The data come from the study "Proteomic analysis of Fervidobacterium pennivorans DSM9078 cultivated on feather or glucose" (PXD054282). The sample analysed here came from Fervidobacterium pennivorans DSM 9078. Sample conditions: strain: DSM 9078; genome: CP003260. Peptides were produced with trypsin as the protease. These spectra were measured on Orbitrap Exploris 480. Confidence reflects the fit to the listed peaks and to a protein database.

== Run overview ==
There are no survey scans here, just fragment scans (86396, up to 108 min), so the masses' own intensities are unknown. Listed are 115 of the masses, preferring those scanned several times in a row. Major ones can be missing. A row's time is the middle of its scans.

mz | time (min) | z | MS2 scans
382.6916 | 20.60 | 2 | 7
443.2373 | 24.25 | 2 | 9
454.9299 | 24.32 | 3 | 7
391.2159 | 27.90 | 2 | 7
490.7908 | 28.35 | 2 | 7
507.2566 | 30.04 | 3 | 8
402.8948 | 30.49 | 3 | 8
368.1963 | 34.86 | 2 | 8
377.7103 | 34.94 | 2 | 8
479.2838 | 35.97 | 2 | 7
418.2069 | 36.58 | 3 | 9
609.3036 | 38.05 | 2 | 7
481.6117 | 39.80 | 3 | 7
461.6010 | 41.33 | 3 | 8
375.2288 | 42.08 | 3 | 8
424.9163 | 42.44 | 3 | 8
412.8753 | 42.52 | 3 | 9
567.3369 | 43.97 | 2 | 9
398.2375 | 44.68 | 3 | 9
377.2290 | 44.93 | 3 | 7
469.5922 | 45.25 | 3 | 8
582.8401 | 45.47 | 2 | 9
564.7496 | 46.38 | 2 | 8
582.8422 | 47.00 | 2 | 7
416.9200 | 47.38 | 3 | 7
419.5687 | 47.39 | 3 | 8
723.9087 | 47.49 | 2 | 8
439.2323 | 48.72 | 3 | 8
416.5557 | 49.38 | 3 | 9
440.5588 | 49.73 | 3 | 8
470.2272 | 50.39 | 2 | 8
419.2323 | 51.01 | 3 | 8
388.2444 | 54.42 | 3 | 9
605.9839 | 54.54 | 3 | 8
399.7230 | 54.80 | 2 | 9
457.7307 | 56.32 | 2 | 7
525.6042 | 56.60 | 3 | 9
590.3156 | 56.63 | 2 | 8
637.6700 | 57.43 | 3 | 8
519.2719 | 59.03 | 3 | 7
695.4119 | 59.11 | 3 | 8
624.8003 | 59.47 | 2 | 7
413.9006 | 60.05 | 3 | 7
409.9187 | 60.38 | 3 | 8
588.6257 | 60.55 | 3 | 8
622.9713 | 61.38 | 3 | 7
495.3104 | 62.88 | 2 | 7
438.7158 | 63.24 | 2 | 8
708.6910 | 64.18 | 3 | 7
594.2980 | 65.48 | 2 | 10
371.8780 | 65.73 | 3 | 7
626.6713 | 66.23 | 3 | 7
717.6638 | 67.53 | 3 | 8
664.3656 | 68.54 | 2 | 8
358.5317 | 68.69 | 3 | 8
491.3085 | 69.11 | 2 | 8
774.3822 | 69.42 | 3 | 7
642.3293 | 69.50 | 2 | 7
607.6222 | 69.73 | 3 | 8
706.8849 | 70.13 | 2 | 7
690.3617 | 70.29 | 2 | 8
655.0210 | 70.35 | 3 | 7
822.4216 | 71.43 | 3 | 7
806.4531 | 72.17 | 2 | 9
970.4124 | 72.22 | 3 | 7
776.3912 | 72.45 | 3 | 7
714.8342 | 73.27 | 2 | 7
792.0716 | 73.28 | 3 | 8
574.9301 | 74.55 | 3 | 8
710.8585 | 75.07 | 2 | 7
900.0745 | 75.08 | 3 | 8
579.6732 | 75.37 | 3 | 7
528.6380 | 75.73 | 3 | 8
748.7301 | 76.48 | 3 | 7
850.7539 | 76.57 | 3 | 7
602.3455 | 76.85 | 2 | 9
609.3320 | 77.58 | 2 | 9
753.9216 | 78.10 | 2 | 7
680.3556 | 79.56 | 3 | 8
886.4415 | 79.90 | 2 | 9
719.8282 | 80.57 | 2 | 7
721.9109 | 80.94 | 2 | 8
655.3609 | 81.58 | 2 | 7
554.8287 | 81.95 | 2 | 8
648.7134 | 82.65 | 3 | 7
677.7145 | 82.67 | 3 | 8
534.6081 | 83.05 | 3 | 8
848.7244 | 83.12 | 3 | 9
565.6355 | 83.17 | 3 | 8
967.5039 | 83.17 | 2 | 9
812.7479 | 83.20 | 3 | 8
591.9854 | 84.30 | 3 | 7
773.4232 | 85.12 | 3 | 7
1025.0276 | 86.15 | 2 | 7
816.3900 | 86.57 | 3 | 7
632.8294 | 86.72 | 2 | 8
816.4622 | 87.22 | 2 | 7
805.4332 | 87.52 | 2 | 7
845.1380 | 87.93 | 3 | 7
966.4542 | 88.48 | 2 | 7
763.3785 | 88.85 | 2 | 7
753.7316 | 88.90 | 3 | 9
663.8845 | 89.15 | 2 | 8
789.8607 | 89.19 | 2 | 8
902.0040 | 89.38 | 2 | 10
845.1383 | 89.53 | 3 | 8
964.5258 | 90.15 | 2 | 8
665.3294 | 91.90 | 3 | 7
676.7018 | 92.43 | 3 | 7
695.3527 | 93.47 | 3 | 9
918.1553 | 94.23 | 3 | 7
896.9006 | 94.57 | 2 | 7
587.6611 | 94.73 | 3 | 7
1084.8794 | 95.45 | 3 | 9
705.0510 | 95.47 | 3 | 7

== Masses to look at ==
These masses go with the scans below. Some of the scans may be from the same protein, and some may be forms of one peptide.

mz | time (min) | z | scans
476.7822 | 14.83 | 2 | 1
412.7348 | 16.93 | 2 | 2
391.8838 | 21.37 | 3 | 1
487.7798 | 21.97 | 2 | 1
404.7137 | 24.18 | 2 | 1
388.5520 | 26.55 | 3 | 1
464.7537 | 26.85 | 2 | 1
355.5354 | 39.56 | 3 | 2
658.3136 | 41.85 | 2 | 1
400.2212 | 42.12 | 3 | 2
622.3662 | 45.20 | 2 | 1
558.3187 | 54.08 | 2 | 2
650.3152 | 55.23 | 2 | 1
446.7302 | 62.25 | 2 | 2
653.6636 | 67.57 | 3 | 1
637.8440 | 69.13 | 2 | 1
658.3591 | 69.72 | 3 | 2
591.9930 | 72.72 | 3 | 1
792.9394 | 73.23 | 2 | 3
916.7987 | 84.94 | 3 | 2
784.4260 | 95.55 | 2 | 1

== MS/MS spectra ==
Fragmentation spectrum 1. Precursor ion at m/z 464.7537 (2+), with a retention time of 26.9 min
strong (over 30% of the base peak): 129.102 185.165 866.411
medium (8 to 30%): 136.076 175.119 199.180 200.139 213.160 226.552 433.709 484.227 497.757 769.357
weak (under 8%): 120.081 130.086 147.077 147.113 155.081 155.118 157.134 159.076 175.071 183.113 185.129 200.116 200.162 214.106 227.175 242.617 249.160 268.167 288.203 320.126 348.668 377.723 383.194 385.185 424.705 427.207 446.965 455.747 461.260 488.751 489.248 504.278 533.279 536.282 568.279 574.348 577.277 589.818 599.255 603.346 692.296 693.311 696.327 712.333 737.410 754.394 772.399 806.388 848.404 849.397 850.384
Assignment: no confident match
Part of the spectrum fits: VLIAKPGLDGHDR (3+, m/z 464.27): y1 = 175.119, b2 = 213.160, y3 = 427.207, y4 = 484.227, y5 = 599.255, y6 = 712.333, y7 = 769.357, y8 = 866.411

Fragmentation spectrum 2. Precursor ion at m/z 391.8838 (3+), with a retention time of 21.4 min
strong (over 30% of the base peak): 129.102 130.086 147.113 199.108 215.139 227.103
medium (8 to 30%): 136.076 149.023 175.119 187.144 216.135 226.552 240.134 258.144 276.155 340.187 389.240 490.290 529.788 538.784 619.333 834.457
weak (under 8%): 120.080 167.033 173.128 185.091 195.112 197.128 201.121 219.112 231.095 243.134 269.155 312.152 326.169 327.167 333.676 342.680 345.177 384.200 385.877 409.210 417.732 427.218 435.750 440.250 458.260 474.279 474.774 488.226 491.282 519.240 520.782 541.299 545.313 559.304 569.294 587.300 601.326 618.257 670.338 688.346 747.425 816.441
Assignment: PEISKETIEK (prob. 99%)
From: Methyl-accepting chemotaxis protein (Ferpe_0433, H9UAN0)
Matched peaks: y1-H2O = 129.102, y1-NH3 = 130.086, y1 = 147.113, TI-CO internal = 187.144, TI-H2O internal = 197.128, a2 = 199.108, TI internal = 215.139, SK internal = 216.135, b2 = 227.103, ET internal = 231.095, EI internal = 243.134, y2-H2O = 258.144, b5-H2O²⁺ = 269.155, y2 = 276.155, SKE-H2O internal = 327.167, b6-H2O²⁺ = 333.676, b3 = 340.187, b6²⁺ = 342.680, SKE internal = 345.177, b7-H2O²⁺ = 384.200, precursor-H2O³⁺ = 385.877, y3 = 389.240, b4-H2O = 409.210, y7²⁺ = 417.732, b4 = 427.218, EISK internal = 458.260, y8²⁺ = 474.279, y4 = 490.290, y9-H2O²⁺ = 529.788, y5 = 619.333, y6 = 747.425, y7-H2O = 816.441, y7 = 834.457

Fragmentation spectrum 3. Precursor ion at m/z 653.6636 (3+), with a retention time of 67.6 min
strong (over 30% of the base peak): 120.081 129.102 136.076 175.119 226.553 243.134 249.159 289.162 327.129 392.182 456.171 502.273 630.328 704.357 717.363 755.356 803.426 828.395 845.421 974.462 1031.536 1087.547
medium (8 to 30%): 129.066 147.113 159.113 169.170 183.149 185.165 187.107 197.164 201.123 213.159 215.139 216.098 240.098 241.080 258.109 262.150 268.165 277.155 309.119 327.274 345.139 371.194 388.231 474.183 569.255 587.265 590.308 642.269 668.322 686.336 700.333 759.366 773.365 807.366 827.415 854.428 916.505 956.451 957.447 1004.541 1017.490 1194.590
Assignment: ESQEIVSVIEQSQNVNR (prob. 98%)
From: Methyl-accepting chemotaxis protein (Ferpe_0433, H9UAN0)
Matched peaks: VS-CO internal = 159.113, y1 = 175.119, IV-CO internal = 185.165, VS internal = 187.107, IV internal = 213.159, EI-CO internal = 215.139, SQ internal = 216.098, QE-H2O internal = 240.098, EI internal = 243.134, QE internal = 258.109, y2 = 289.162, b3-H2O = 327.129, b3 = 345.139, QEI internal = 371.194, y3 = 388.231, b4-H2O = 456.171, b4 = 474.183, y4 = 502.273, b5-H2O = 569.255, b5 = 587.265, y5 = 630.328, b6-H2O = 668.322, b6 = 686.336, y6-NH3 = 700.333, y6 = 717.363, b7-H2O = 755.356, b7 = 773.365, y7-H2O = 827.415, y7-NH3 = 828.395, y7 = 845.421, b8-H2O = 854.428, y8-H2O = 956.451, y8 = 974.462, y9 = 1087.547
Apparently also in the isolation window: LYDLVNSLQDK (2+, m/z 654.35): y1 = 147.113, b2 = 277.155, b3 = 392.182, y6 = 704.357, y7 = 803.426, y8 = 916.505, y9 = 1031.536

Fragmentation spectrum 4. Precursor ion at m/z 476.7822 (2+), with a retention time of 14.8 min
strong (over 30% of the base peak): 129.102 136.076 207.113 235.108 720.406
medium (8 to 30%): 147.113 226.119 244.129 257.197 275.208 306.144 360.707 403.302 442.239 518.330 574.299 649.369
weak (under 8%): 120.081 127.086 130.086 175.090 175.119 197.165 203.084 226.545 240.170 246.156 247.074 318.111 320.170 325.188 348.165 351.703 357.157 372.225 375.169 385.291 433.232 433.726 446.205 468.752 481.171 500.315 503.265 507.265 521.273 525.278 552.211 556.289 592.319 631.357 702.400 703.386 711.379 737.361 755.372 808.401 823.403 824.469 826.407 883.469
Assignment: KISVPSGHK (prob. 70%); or something else (prob. 30%)
From: Serine hydrolase (FSH1) (Ferpe_0578, H9UB17), if the peptide is right
Matched peaks: y1-H2O = 129.102, y1-NH3 = 130.086, y1 = 147.113, y5-H2O = 507.265, y5 = 525.278, y7 = 711.379, y8 = 824.469

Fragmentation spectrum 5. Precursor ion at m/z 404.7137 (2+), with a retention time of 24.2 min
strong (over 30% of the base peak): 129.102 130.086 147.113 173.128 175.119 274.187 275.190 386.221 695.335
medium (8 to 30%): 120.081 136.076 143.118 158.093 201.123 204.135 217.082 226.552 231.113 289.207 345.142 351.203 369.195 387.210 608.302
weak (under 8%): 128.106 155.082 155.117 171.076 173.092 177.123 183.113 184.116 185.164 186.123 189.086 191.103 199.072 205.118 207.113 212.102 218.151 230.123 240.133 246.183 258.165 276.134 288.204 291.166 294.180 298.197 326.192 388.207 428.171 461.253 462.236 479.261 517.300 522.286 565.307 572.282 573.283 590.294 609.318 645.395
Assignment: LSEQFGK (prob. 99%)
From: Methyl-accepting chemotaxis protein (Ferpe_0433, H9UAN0)
Matched peaks: imm(F) = 120.081, y1-H2O = 129.102, y1-NH3 = 130.086, y1 = 147.113, a2 = 173.128, b2-H2O = 183.113, y2-H2O = 186.123, b2 = 201.123, y2 = 204.135, y4²⁺ = 240.133, SEQ internal = 345.142, y3 = 351.203, y4-H2O = 461.253, y4-NH3 = 462.236, y4 = 479.261, y5-H2O = 590.294, y5 = 608.302, y6 = 695.335

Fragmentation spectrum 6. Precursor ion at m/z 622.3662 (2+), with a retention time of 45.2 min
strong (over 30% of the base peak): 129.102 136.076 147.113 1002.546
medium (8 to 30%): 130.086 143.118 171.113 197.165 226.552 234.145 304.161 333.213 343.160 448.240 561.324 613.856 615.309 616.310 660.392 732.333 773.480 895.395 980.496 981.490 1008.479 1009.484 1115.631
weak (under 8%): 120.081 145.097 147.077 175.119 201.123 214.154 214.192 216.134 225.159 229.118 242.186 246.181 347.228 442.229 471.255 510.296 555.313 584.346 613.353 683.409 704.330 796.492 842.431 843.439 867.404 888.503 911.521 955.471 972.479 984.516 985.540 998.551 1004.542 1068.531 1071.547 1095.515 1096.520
Assignment: KINDIVIDSVK (prob. 99%)
From: Methyl-accepting chemotaxis protein (Ferpe_0433, H9UAN0)
Matched peaks: y1-H2O = 129.102, y1-NH3 = 130.086, y1 = 147.113, a2 = 214.192, b2-NH3 = 225.159, b2 = 242.186, y2 = 246.181, y3 = 333.213, IND internal = 343.160, NDIV internal = 442.229, y4 = 448.240, b4 = 471.255, y5 = 561.324, precursor-NH3²⁺ = 613.856, y6 = 660.392, b6 = 683.409, y7 = 773.480, b7 = 796.492, y8 = 888.503, b8 = 911.521, b9 = 998.551, y9 = 1002.546, y10 = 1115.631

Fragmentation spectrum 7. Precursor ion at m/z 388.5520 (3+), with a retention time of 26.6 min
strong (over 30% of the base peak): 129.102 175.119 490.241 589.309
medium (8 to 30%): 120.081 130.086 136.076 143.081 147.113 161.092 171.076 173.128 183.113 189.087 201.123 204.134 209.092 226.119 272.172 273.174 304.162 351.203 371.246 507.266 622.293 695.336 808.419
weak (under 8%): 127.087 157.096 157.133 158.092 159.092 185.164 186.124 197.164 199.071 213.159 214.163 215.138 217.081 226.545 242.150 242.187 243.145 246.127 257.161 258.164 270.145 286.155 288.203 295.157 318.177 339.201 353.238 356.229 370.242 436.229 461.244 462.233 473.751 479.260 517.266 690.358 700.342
Against scan 5, this peptide measures about 355.22 Da heavier. The peaks in common include scan 5's y1, y2, y3, y4 and y6.
Assignment: LNKLSEQFGK (prob. 99%)
From: Methyl-accepting chemotaxis protein (Ferpe_0433, H9UAN0)
Matched peaks: imm(F) = 120.081, y1-H2O = 129.102, y1-NH3 = 130.086, y1 = 147.113, y2-H2O = 186.124, y2 = 204.134, y7³⁺ = 270.145, b3-NH3 = 339.201, y3 = 351.203, b3 = 356.229, y4-NH3 = 462.233, y4 = 479.260, y9-NH3²⁺ = 517.266, y6 = 695.336, y7 = 808.419

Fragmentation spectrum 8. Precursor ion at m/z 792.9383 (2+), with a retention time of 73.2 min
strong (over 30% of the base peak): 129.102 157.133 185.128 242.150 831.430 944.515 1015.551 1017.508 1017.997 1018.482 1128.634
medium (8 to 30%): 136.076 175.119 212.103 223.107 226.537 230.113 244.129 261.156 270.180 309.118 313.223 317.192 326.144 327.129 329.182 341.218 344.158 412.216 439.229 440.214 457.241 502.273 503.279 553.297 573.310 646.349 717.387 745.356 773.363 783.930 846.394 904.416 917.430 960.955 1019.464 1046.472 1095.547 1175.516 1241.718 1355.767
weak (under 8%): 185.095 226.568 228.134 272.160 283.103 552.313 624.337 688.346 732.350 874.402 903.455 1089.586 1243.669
Assignment: QTNLLALNASIEAAR (prob. 99%)
From: Methyl-accepting chemotaxis protein (Ferpe_0433, H9UAN0)
Matched peaks: y1 = 175.119, b2-H2O = 212.103, NL internal = 228.134, b2 = 230.113, y3 = 317.192, b3-H2O = 326.144, b3-NH3 = 327.129, TNL internal = 329.182, NLL internal = 341.218, b3 = 344.158, b4-H2O = 439.229, b4-NH3 = 440.214, b4 = 457.241, b5-H2O = 552.313, b5-NH3 = 553.297, b6-NH3 = 624.337, y6 = 646.349, y7 = 717.387, precursor-H2O²⁺ = 783.930, y8 = 831.430, y9 = 944.515, y10 = 1015.551, y11 = 1128.634, y12 = 1241.718, y13 = 1355.767
Apparently also in the isolation window: LASYLDKVQALEEANNDLENK (3+, m/z 793.07): b2 = 185.128, y2 = 261.156, b3 = 272.160, y4 = 503.279, y6 = 732.350, y7 = 846.394, y8 = 917.430, y9 = 1046.472, b10 = 1089.586, y10 = 1175.516

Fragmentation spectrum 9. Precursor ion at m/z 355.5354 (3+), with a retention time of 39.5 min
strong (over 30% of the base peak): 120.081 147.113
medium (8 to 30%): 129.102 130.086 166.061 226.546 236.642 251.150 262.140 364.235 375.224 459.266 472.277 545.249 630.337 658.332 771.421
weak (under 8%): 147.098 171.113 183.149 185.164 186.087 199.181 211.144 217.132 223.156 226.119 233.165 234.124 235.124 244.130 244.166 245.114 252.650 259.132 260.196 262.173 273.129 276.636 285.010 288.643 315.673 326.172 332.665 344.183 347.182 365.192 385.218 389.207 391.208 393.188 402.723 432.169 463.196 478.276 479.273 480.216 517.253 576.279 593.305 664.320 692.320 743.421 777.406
Assignment: FLRDC(+57.02)LIK (prob. 99%)
From: Serine hydrolase (FSH1) (Ferpe_0578, H9UB17)
Matched peaks: imm(F) = 120.081, y1-H2O = 129.102, y1-NH3 = 130.086, y1 = 147.113, a2 = 233.165, y2 = 260.196, LRD internal = 385.218, y6²⁺ = 402.723, RDC(+57.02) internal = 432.169, y7²⁺ = 459.266, LRDC(+57.02) internal = 545.249, a5 = 664.320, b5 = 692.320
Apparently also in the isolation window: IHINDPLDK (3+, m/z 355.53): b2 = 251.150, y2 = 262.140, b3 = 364.235, y3 = 375.224, y4 = 472.277, b4 = 478.276, b5 = 593.305

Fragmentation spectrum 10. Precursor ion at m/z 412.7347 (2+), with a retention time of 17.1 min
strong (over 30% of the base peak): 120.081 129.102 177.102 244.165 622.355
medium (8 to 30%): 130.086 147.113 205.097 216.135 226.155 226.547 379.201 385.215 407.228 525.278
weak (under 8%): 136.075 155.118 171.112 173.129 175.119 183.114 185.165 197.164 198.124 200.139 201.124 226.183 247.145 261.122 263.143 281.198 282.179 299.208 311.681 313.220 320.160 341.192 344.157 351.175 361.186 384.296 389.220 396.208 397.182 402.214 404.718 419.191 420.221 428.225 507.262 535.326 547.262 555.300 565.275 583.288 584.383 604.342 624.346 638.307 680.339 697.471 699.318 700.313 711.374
Assignment: ISVPSGHK (prob. 90%)
From: Serine hydrolase (FSH1) (Ferpe_0578, H9UB17)
Matched peaks: y1-H2O = 129.102, y1-NH3 = 130.086, y1 = 147.113, a2 = 173.129, b2-H2O = 183.114, b2 = 201.124, y5²⁺ = 263.143, b3-H2O = 282.179, y3 = 341.192, y4 = 428.225, y5-H2O = 507.262, y5 = 525.278, y6 = 624.346, y7 = 711.374
Apparently also in the isolation window: GFSKYPK (2+, m/z 413.73): b2 = 205.097, y2 = 244.165, y3 = 407.228, b4 = 420.221, y4 = 535.326, b5 = 583.288, y5 = 622.355, b6 = 680.339

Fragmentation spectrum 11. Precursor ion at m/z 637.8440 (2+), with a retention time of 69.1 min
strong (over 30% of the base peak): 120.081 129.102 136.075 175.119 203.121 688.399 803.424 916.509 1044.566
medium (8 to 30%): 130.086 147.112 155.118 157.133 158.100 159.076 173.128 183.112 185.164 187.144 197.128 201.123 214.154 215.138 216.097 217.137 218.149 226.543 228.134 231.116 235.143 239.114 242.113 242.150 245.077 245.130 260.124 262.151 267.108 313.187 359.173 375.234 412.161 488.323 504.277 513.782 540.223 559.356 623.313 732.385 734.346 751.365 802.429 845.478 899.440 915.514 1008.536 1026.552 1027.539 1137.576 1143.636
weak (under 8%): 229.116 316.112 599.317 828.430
Assignment: MVQLDEALISR (prob. 99%)
From: Methyl-accepting chemotaxis protein (Ferpe_0433, H9UAN0)
Matched peaks: IS-CO internal = 173.128, y1 = 175.119, IS-H2O internal = 183.112, IS internal = 201.123, a2 = 203.121, QL-CO internal = 214.154, VQ internal = 228.134, LD internal = 229.116, b2 = 231.116, QL internal = 242.150, DE internal = 245.077, y2 = 262.151, DEA internal = 316.112, b3 = 359.173, y3 = 375.234, y4 = 488.323, y9-H2O²⁺ = 513.782, y5 = 559.356, y6 = 688.399, y7 = 803.424, y8 = 916.509, y9-H2O = 1026.552, y9-NH3 = 1027.539, y9 = 1044.566, y10 = 1143.636

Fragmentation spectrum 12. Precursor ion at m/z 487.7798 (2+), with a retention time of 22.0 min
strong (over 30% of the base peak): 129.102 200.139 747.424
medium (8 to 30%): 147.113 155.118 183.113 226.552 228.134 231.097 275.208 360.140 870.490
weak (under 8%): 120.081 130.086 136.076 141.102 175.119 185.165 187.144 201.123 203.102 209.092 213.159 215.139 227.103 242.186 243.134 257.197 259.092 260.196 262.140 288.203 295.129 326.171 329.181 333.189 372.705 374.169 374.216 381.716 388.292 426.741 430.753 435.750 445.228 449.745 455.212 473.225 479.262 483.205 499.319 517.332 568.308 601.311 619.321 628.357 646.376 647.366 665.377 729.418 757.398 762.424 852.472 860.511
Assignment: NITEELKK (prob. 99%)
From: Methyl-accepting chemotaxis protein (Ferpe_0433, H9UAN0)
Matched peaks: y1-H2O = 129.102, y1-NH3 = 130.086, y1 = 147.113, IT-CO internal = 187.144, a2 = 200.139, TE-CO internal = 203.102, IT internal = 215.139, b2 = 228.134, TE internal = 231.097, LK internal = 242.186, EL internal = 243.134, y2-H2O = 257.197, EE internal = 259.092, y2 = 275.208, b3 = 329.181, TEE internal = 360.140, y6²⁺ = 374.216, y3 = 388.292, y7²⁺ = 430.753, ITEE internal = 473.225, precursor-NH3²⁺ = 479.262, y4-H2O = 499.319, y4 = 517.332, y5 = 646.376, y6-H2O = 729.418, y6 = 747.424, y7 = 860.511

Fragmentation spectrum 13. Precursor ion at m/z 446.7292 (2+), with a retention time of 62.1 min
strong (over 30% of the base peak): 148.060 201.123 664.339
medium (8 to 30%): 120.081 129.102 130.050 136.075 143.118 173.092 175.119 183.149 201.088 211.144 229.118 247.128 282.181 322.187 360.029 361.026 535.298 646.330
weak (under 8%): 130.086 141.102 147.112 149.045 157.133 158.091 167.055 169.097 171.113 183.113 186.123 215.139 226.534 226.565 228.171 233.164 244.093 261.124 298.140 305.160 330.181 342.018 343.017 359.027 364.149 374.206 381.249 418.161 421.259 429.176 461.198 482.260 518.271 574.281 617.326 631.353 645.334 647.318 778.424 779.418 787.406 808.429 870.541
Assignment: DLENVFR (prob. 99%)
From: Methyl-accepting chemotaxis protein (Ferpe_0433, H9UAN0)
Matched peaks: imm(F) = 120.081, y1-NH3 = 158.091, y1 = 175.119, a2 = 201.123, b2 = 229.118, EN internal = 244.093, y2-NH3 = 305.160, y2 = 322.187, y3 = 421.259, y4-NH3 = 518.271, y4 = 535.298, y5-H2O = 646.330, y5-NH3 = 647.318, y5 = 664.339

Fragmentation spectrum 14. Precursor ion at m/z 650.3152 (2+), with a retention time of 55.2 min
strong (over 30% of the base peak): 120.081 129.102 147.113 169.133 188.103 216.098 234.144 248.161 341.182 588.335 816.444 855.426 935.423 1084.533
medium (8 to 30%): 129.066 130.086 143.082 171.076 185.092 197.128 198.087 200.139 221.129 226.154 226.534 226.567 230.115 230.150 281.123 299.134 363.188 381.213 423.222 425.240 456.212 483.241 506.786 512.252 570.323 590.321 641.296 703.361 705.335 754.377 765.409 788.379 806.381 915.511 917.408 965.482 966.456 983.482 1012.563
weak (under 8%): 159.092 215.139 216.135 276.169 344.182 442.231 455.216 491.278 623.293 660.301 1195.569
Assignment: NTTQTLEMFSK (prob. 99%)
From: Methyl-accepting chemotaxis protein (Ferpe_0433, H9UAN0)
Matched peaks: imm(F) = 120.081, y1-H2O = 129.102, y1-NH3 = 130.086, y1 = 147.113, a2 = 188.103, b2-H2O = 198.087, b2 = 216.098, y2-H2O = 216.135, y2 = 234.144, b3-H2O = 299.134, TLE internal = 344.182, y3 = 381.213, y8-H2O²⁺ = 483.241, y4 = 512.252, y5 = 641.296, y6 = 754.377, b7 = 788.379, y7 = 855.426, y8-H2O = 965.482, y8-NH3 = 966.456, y8 = 983.482, y9 = 1084.533
Apparently also in the isolation window: AGFKWDTEPVIDPKDTK (3+, m/z 649.67): b2 = 129.066, y2 = 248.161, y3 = 363.188, y4 = 491.278, y5 = 588.335, y6 = 703.361, b6 = 705.335, b7 = 806.381, y7 = 816.444, y8 = 915.511, b8 = 935.423, y9 = 1012.563

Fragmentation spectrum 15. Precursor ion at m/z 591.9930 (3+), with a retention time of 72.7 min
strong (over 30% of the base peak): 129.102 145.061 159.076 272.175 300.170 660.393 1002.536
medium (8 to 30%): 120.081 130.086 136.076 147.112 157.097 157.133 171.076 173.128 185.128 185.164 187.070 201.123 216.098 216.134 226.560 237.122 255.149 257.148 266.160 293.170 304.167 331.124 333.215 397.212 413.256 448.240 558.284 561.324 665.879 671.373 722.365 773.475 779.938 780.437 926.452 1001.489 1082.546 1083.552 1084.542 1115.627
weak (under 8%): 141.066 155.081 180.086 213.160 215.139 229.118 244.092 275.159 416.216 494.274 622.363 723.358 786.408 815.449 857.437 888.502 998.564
Compared with scan 6, this peptide measures about 530.24 Da heavier. The peaks in common include scan 6's y3, y4, y5, y6, y7, y8, y9 and y10. Moved by the same mass: that scan's b4 to 1001.489 (b10 here).
Assignment: SGADISKINDIVIDSVK (prob. 99%)
From: Methyl-accepting chemotaxis protein (Ferpe_0433, H9UAN0)
Matched peaks: y1-H2O = 129.102, y1-NH3 = 130.086, b2 = 145.061, y1 = 147.112, b3 = 216.098, GAD internal = 244.092, b4 = 331.124, y3 = 333.215, y4 = 448.240, y5 = 561.324, y11²⁺ = 622.363, y6 = 660.393, y12²⁺ = 665.879, y7 = 773.475, y14²⁺ = 779.938, y14²⁺ 13C = 780.437, y15²⁺ = 815.449, y8 = 888.502, b10 = 1001.489, y9 = 1002.536, y10 = 1115.627

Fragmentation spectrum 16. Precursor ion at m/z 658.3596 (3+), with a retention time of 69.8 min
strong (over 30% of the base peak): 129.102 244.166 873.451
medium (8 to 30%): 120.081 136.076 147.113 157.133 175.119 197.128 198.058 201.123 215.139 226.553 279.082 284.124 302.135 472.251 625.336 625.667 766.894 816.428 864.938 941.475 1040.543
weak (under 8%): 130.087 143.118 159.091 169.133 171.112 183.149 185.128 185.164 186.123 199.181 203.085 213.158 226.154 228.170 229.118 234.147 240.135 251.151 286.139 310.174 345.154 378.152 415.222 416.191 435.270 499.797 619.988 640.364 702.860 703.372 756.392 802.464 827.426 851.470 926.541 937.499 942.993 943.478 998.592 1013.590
Assignment: VKNVQENLRDLENVFR (prob. 90%)
From: Methyl-accepting chemotaxis protein (Ferpe_0433, H9UAN0)
Matched peaks: imm(F) = 120.081, y1 = 175.119, b2 = 228.170, y15³⁺ = 625.336, y15³⁺ 13C = 625.667, y11²⁺ = 702.860, y12²⁺ = 766.894, y13²⁺ = 816.428, y14-NH3²⁺ = 864.938, y14²⁺ = 873.451, y15²⁺ = 937.499

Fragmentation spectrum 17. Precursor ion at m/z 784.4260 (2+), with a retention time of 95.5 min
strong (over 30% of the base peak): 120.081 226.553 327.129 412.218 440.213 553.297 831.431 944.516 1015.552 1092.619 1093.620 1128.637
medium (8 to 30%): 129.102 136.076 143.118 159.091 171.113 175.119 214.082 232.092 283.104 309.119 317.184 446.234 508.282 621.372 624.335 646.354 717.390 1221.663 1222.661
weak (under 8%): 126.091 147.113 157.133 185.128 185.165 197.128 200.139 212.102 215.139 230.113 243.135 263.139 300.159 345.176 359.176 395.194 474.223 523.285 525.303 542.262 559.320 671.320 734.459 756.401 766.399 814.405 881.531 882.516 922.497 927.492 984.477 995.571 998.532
Relative to scan 8, this peptide measures about 17.02 Da lighter. The peaks in common include scan 8's y1, y6, y7, y8, y9, y10 and y11. Shifted by that mass: that scan's b3 to 327.129, b4 to 440.213.
Assignment: (-17.03)-QTNLLALNASIEAAR (prob. 99%)
From: Methyl-accepting chemotaxis protein (Ferpe_0433, H9UAN0)
Matched peaks: LA-CO internal = 157.133, y1 = 175.119, LA internal = 185.128, IE-CO internal = 215.139, IE internal = 243.135, b3-H2O = 309.119, b3 = 327.129, a4 = 412.218, b4 = 440.213, y4 = 446.234, y10²⁺ = 508.282, a5 = 525.303, b5 = 553.297, y5 = 559.320, b6 = 624.335, y6 = 646.354, y7 = 717.390, y8-NH3 = 814.405, y8 = 831.431, b9 = 922.497, y9-NH3 = 927.492, y9 = 944.516, y10-NH3 = 998.532, y10 = 1015.552, y11 = 1128.637

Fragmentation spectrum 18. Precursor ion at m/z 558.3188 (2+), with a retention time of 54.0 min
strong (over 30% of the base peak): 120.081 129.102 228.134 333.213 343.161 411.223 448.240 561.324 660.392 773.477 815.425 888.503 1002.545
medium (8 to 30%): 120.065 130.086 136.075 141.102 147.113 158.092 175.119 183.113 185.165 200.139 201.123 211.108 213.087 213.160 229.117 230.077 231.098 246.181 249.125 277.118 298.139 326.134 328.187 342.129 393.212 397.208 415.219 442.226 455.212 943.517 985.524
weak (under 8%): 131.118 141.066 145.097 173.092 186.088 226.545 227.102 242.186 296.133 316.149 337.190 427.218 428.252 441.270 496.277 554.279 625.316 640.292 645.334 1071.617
Against scan 6, this peptide measures about 128.09 Da lighter. Recurring here: that scan's y2, y3, y4, y5, y6, y7, y8 and y9. Shifted by that mass: scan 6's b4 to 343.161 (b3 here).
Assignment: INDIVIDSVK (prob. 99%)
From: Methyl-accepting chemotaxis protein (Ferpe_0433, H9UAN0)
Matched peaks: y1-H2O = 129.102, y1-NH3 = 130.086, y1 = 147.113, IV-CO internal = 185.165, a2 = 200.139, DI-CO internal = 201.123, b2-NH3 = 211.108, IV internal = 213.160, b2 = 228.134, DI internal = 229.117, ND internal = 230.077, y2 = 246.181, IDS-H2O internal = 298.139, IDS internal = 316.149, b3-NH3 = 326.134, DIV internal = 328.187, y3 = 333.213, b3 = 343.161, VIDS internal = 415.219, DIVI internal = 441.270, y4 = 448.240, y5 = 561.324, y6 = 660.392, y7 = 773.477, y8 = 888.503, y9-NH3 = 985.524, y9 = 1002.545

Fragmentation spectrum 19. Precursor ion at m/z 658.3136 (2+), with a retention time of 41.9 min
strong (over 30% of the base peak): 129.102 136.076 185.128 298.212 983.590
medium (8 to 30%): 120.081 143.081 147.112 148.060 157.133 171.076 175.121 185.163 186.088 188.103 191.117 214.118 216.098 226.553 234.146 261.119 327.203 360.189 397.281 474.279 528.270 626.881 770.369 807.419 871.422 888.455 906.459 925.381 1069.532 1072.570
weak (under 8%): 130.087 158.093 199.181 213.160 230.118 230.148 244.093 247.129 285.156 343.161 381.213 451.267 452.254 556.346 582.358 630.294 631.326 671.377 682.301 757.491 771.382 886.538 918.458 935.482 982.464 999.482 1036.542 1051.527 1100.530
Against scan 14, the neutral mass is about 16.00 Da heavier. Shared peaks include that scan's b2, y1, y2 and y3. Shifted by that mass: that scan's y6 to 770.369, y7 to 871.422, y8 to 999.482, y9 to 1100.530.
Assignment: NTTQTLEM(+15.99)FSK (prob. 99%)
From: Methyl-accepting chemotaxis protein (Ferpe_0433, H9UAN0)
Matched peaks: imm(F) = 120.081, y1-H2O = 129.102, y1-NH3 = 130.087, y1 = 147.112, a2 = 188.103, b2 = 216.098, y2 = 234.146, y3 = 381.213, y6 = 770.369, y7-CH4SO = 807.419, y7 = 871.422, y8-CH4SO = 935.482, y8 = 999.482, y9 = 1100.530

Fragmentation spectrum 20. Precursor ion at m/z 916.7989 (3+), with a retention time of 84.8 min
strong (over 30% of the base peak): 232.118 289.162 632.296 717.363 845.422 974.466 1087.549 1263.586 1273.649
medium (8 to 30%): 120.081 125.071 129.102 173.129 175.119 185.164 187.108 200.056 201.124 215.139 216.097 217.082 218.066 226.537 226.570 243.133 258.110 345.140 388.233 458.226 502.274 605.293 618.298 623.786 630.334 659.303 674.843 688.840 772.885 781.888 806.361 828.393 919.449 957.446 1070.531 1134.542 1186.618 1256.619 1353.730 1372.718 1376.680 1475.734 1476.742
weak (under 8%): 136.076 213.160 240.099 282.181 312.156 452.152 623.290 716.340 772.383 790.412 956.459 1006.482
Compared with scan 3, this peptide measures about 789.41 Da heavier. The peaks in common include scan 3's y2, y3, y4, y5, y6, y7, y8 and y9. Shifted by that mass: scan 3's b3 to 1134.542 (b10 here), b4 to 1263.586 (b11 here), b5 to 1376.680 (b12 here), b6 to 1475.734 (b13 here).
Assignment: LSEQFGKESQEIVSVIEQSQNVNR (prob. 99%)
From: Methyl-accepting chemotaxis protein (Ferpe_0433, H9UAN0)
Matched peaks: imm(F) = 120.081, a2 = 173.129, y1 = 175.119, IV-CO internal = 185.164, VS internal = 187.108, b2 = 201.124, IV internal = 213.160, EI-CO internal = 215.139, SQ internal = 216.097, SE internal = 217.082, EQ-H2O internal = 240.099, EI internal = 243.133, EQ internal = 258.110, y2 = 289.162, b3-H2O = 312.156, SEQ internal = 345.140, y3 = 388.233, b4 = 458.226, y4 = 502.274, b5 = 605.293, b11-H2O²⁺ = 623.290, b11-NH3²⁺ = 623.786, y5 = 630.334, b11²⁺ = 632.296, b12²⁺ = 688.840, y6 = 717.363, b14-H2O²⁺ = 772.885, b14²⁺ = 781.888, b7 = 790.412, y7-NH3 = 828.393, y7 = 845.422, b8 = 919.449, y8-H2O = 956.459, y8-NH3 = 957.446, y8 = 974.466, b9 = 1006.482, y9-NH3 = 1070.531, y9 = 1087.549, b10 = 1134.542, y10 = 1186.618, y11-NH3 = 1256.619, b11 = 1263.586, y11 = 1273.649, y12 = 1372.718, b12 = 1376.680, b13 = 1475.734, b13 13C = 1476.742

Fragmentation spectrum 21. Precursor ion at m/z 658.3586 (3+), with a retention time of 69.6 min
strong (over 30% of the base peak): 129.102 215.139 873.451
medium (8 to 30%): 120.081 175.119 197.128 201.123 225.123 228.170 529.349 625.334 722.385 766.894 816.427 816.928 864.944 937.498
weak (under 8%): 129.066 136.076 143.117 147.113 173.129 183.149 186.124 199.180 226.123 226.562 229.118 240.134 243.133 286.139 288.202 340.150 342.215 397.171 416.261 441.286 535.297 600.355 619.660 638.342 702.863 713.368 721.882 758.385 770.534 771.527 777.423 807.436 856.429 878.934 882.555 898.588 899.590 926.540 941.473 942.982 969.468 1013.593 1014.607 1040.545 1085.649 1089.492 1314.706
The same precursor as scan 16 and at about the same time. The peaks in common include that scan's b2, y1, y11²⁺, y12²⁺, y13²⁺, y14²⁺, y15²⁺ and y15³⁺.
Assignment: VKNVQENLRDLENVFR (prob. 99%)
From: Methyl-accepting chemotaxis protein (Ferpe_0433, H9UAN0)
Matched peaks: imm(F) = 120.081, y1 = 175.119, b2 = 228.170, b3 = 342.215, b4 = 441.286, y4 = 535.297, y15³⁺ = 625.334, y10²⁺ = 638.342, y11²⁺ = 702.863, y12-NH3²⁺ = 758.385, y12²⁺ = 766.894, y6 = 777.423, y13²⁺ = 816.427, y13²⁺ 13C = 816.928, y14-NH3²⁺ = 864.944, y14²⁺ = 873.451, y15²⁺ = 937.498

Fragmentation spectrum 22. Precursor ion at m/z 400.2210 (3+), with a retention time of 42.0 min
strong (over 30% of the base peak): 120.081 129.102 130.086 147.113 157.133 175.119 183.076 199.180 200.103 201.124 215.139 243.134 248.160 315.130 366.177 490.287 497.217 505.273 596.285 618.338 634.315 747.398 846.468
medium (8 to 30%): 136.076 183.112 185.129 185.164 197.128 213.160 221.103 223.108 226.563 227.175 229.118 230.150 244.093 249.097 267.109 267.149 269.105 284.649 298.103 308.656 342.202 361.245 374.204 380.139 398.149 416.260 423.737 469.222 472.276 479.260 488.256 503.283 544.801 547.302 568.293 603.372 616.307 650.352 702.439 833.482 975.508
Assignment: VEHMVLEITK (prob. 99%)
From: Methyl-accepting chemotaxis protein (Ferpe_0433, H9UAN0)
Matched peaks: y1-H2O = 129.102, y1-NH3 = 130.086, y1 = 147.113, a2 = 201.124, b2 = 229.118, y2-H2O = 230.150, y2 = 248.160, VLE internal = 342.202, y3 = 361.245, b3 = 366.177, EHM-H2O internal = 380.139, EHM internal = 398.149, a4 = 469.222, y4-H2O = 472.276, y4 = 490.287, b4 = 497.217, a5 = 568.293, b5 = 596.285, y5 = 603.372, y6 = 702.439, y7 = 833.482

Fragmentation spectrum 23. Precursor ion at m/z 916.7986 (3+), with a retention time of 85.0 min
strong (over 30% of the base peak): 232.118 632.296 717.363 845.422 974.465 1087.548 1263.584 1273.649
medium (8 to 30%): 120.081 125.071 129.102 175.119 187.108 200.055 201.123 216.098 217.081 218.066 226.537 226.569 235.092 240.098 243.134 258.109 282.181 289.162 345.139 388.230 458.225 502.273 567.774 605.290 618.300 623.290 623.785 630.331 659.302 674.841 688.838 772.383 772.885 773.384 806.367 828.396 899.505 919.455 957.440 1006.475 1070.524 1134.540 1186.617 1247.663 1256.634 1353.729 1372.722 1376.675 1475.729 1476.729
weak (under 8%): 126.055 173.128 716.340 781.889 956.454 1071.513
The same precursor as scan 20 and at about the same time. Recurring here: that scan's y5, y6, y7, y8, y9, y10, y11 and y12.
Assignment: LSEQFGKESQEIVSVIEQSQNVNR (prob. 99%)
From: Methyl-accepting chemotaxis protein (Ferpe_0433, H9UAN0)
Matched peaks: imm(F) = 120.081, a2 = 173.128, y1 = 175.119, VS internal = 187.108, b2 = 201.123, SQ internal = 216.098, SE internal = 217.081, EQ-H2O internal = 240.098, EI internal = 243.134, EQ internal = 258.109, y2 = 289.162, SEQ internal = 345.139, y3 = 388.230, b4 = 458.225, y4 = 502.273, b10²⁺ = 567.774, b5 = 605.290, b11-H2O²⁺ = 623.290, b11-NH3²⁺ = 623.785, y5 = 630.331, b11²⁺ = 632.296, b12²⁺ = 688.838, y6 = 717.363, b14-H2O²⁺ = 772.885, b7-NH3 = 773.384, b14²⁺ = 781.889, y7-NH3 = 828.396, y7 = 845.422, b8 = 919.455, y8-H2O = 956.454, y8-NH3 = 957.440, y8 = 974.465, b9 = 1006.475, y9-NH3 = 1070.524, y9 = 1087.548, b10 = 1134.540, y10 = 1186.617, y11-NH3 = 1256.634, b11 = 1263.584, y11 = 1273.649, y12 = 1372.722, b12 = 1376.675, b13 = 1475.729, b13 13C = 1476.729

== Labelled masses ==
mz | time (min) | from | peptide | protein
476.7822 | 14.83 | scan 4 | KISVPSGHK (uncertain) | Serine hydrolase (FSH1) (H9UB17), if the peptide is right
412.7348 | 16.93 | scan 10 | ISVPSGHK | Serine hydrolase (FSH1) (H9UB17)
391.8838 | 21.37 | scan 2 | PEISKETIEK | Methyl-accepting chemotaxis protein (H9UAN0)
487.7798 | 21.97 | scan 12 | NITEELKK | Methyl-accepting chemotaxis protein (H9UAN0)
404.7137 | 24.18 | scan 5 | LSEQFGK | Methyl-accepting chemotaxis protein (H9UAN0)
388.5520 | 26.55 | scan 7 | LNKLSEQFGK | Methyl-accepting chemotaxis protein (H9UAN0)
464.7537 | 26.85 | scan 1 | no label | -
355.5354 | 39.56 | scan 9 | FLRDC(+57.02)LIK | Serine hydrolase (FSH1) (H9UB17)
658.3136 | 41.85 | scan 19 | NTTQTLEM(+15.99)FSK | Methyl-accepting chemotaxis protein (H9UAN0)
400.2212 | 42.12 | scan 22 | VEHMVLEITK | Methyl-accepting chemotaxis protein (H9UAN0)
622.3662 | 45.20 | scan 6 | KINDIVIDSVK | Methyl-accepting chemotaxis protein (H9UAN0)
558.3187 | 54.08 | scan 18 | INDIVIDSVK | Methyl-accepting chemotaxis protein (H9UAN0)
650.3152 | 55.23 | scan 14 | NTTQTLEMFSK | Methyl-accepting chemotaxis protein (H9UAN0)
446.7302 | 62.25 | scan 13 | DLENVFR | Methyl-accepting chemotaxis protein (H9UAN0)
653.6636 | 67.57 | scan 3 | ESQEIVSVIEQSQNVNR | Methyl-accepting chemotaxis protein (H9UAN0)
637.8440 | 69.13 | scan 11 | MVQLDEALISR | Methyl-accepting chemotaxis protein (H9UAN0)
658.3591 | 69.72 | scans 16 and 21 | VKNVQENLRDLENVFR | Methyl-accepting chemotaxis protein (H9UAN0)
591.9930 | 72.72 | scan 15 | SGADISKINDIVIDSVK | Methyl-accepting chemotaxis protein (H9UAN0)
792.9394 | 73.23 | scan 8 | QTNLLALNASIEAAR | Methyl-accepting chemotaxis protein (H9UAN0)
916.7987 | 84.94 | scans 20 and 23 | LSEQFGKESQEIVSVIEQSQNVNR | Methyl-accepting chemotaxis protein (H9UAN0)
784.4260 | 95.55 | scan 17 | (-17.03)-QTNLLALNASIEAAR | Methyl-accepting chemotaxis protein (H9UAN0)

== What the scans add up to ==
- Scans 2, 3, 5, 6, 7, 8, 11, 12, 13, 14, 15, 16, 17, 18, 19, 20, 21, 22 and 23: 15 peptides of Methyl-accepting chemotaxis protein (Ferpe_0433, H9UAN0). These scans cover residues 2-11, 26-52, 58-130 and 134-148 of its 280 residues.
- Scans 9 and 10: 2 peptides of Serine hydrolase (FSH1) (Ferpe_0578, H9UB17). These scans cover residues 280-287 and 303-310 of its 321 residues. Scan 4 may belong here too.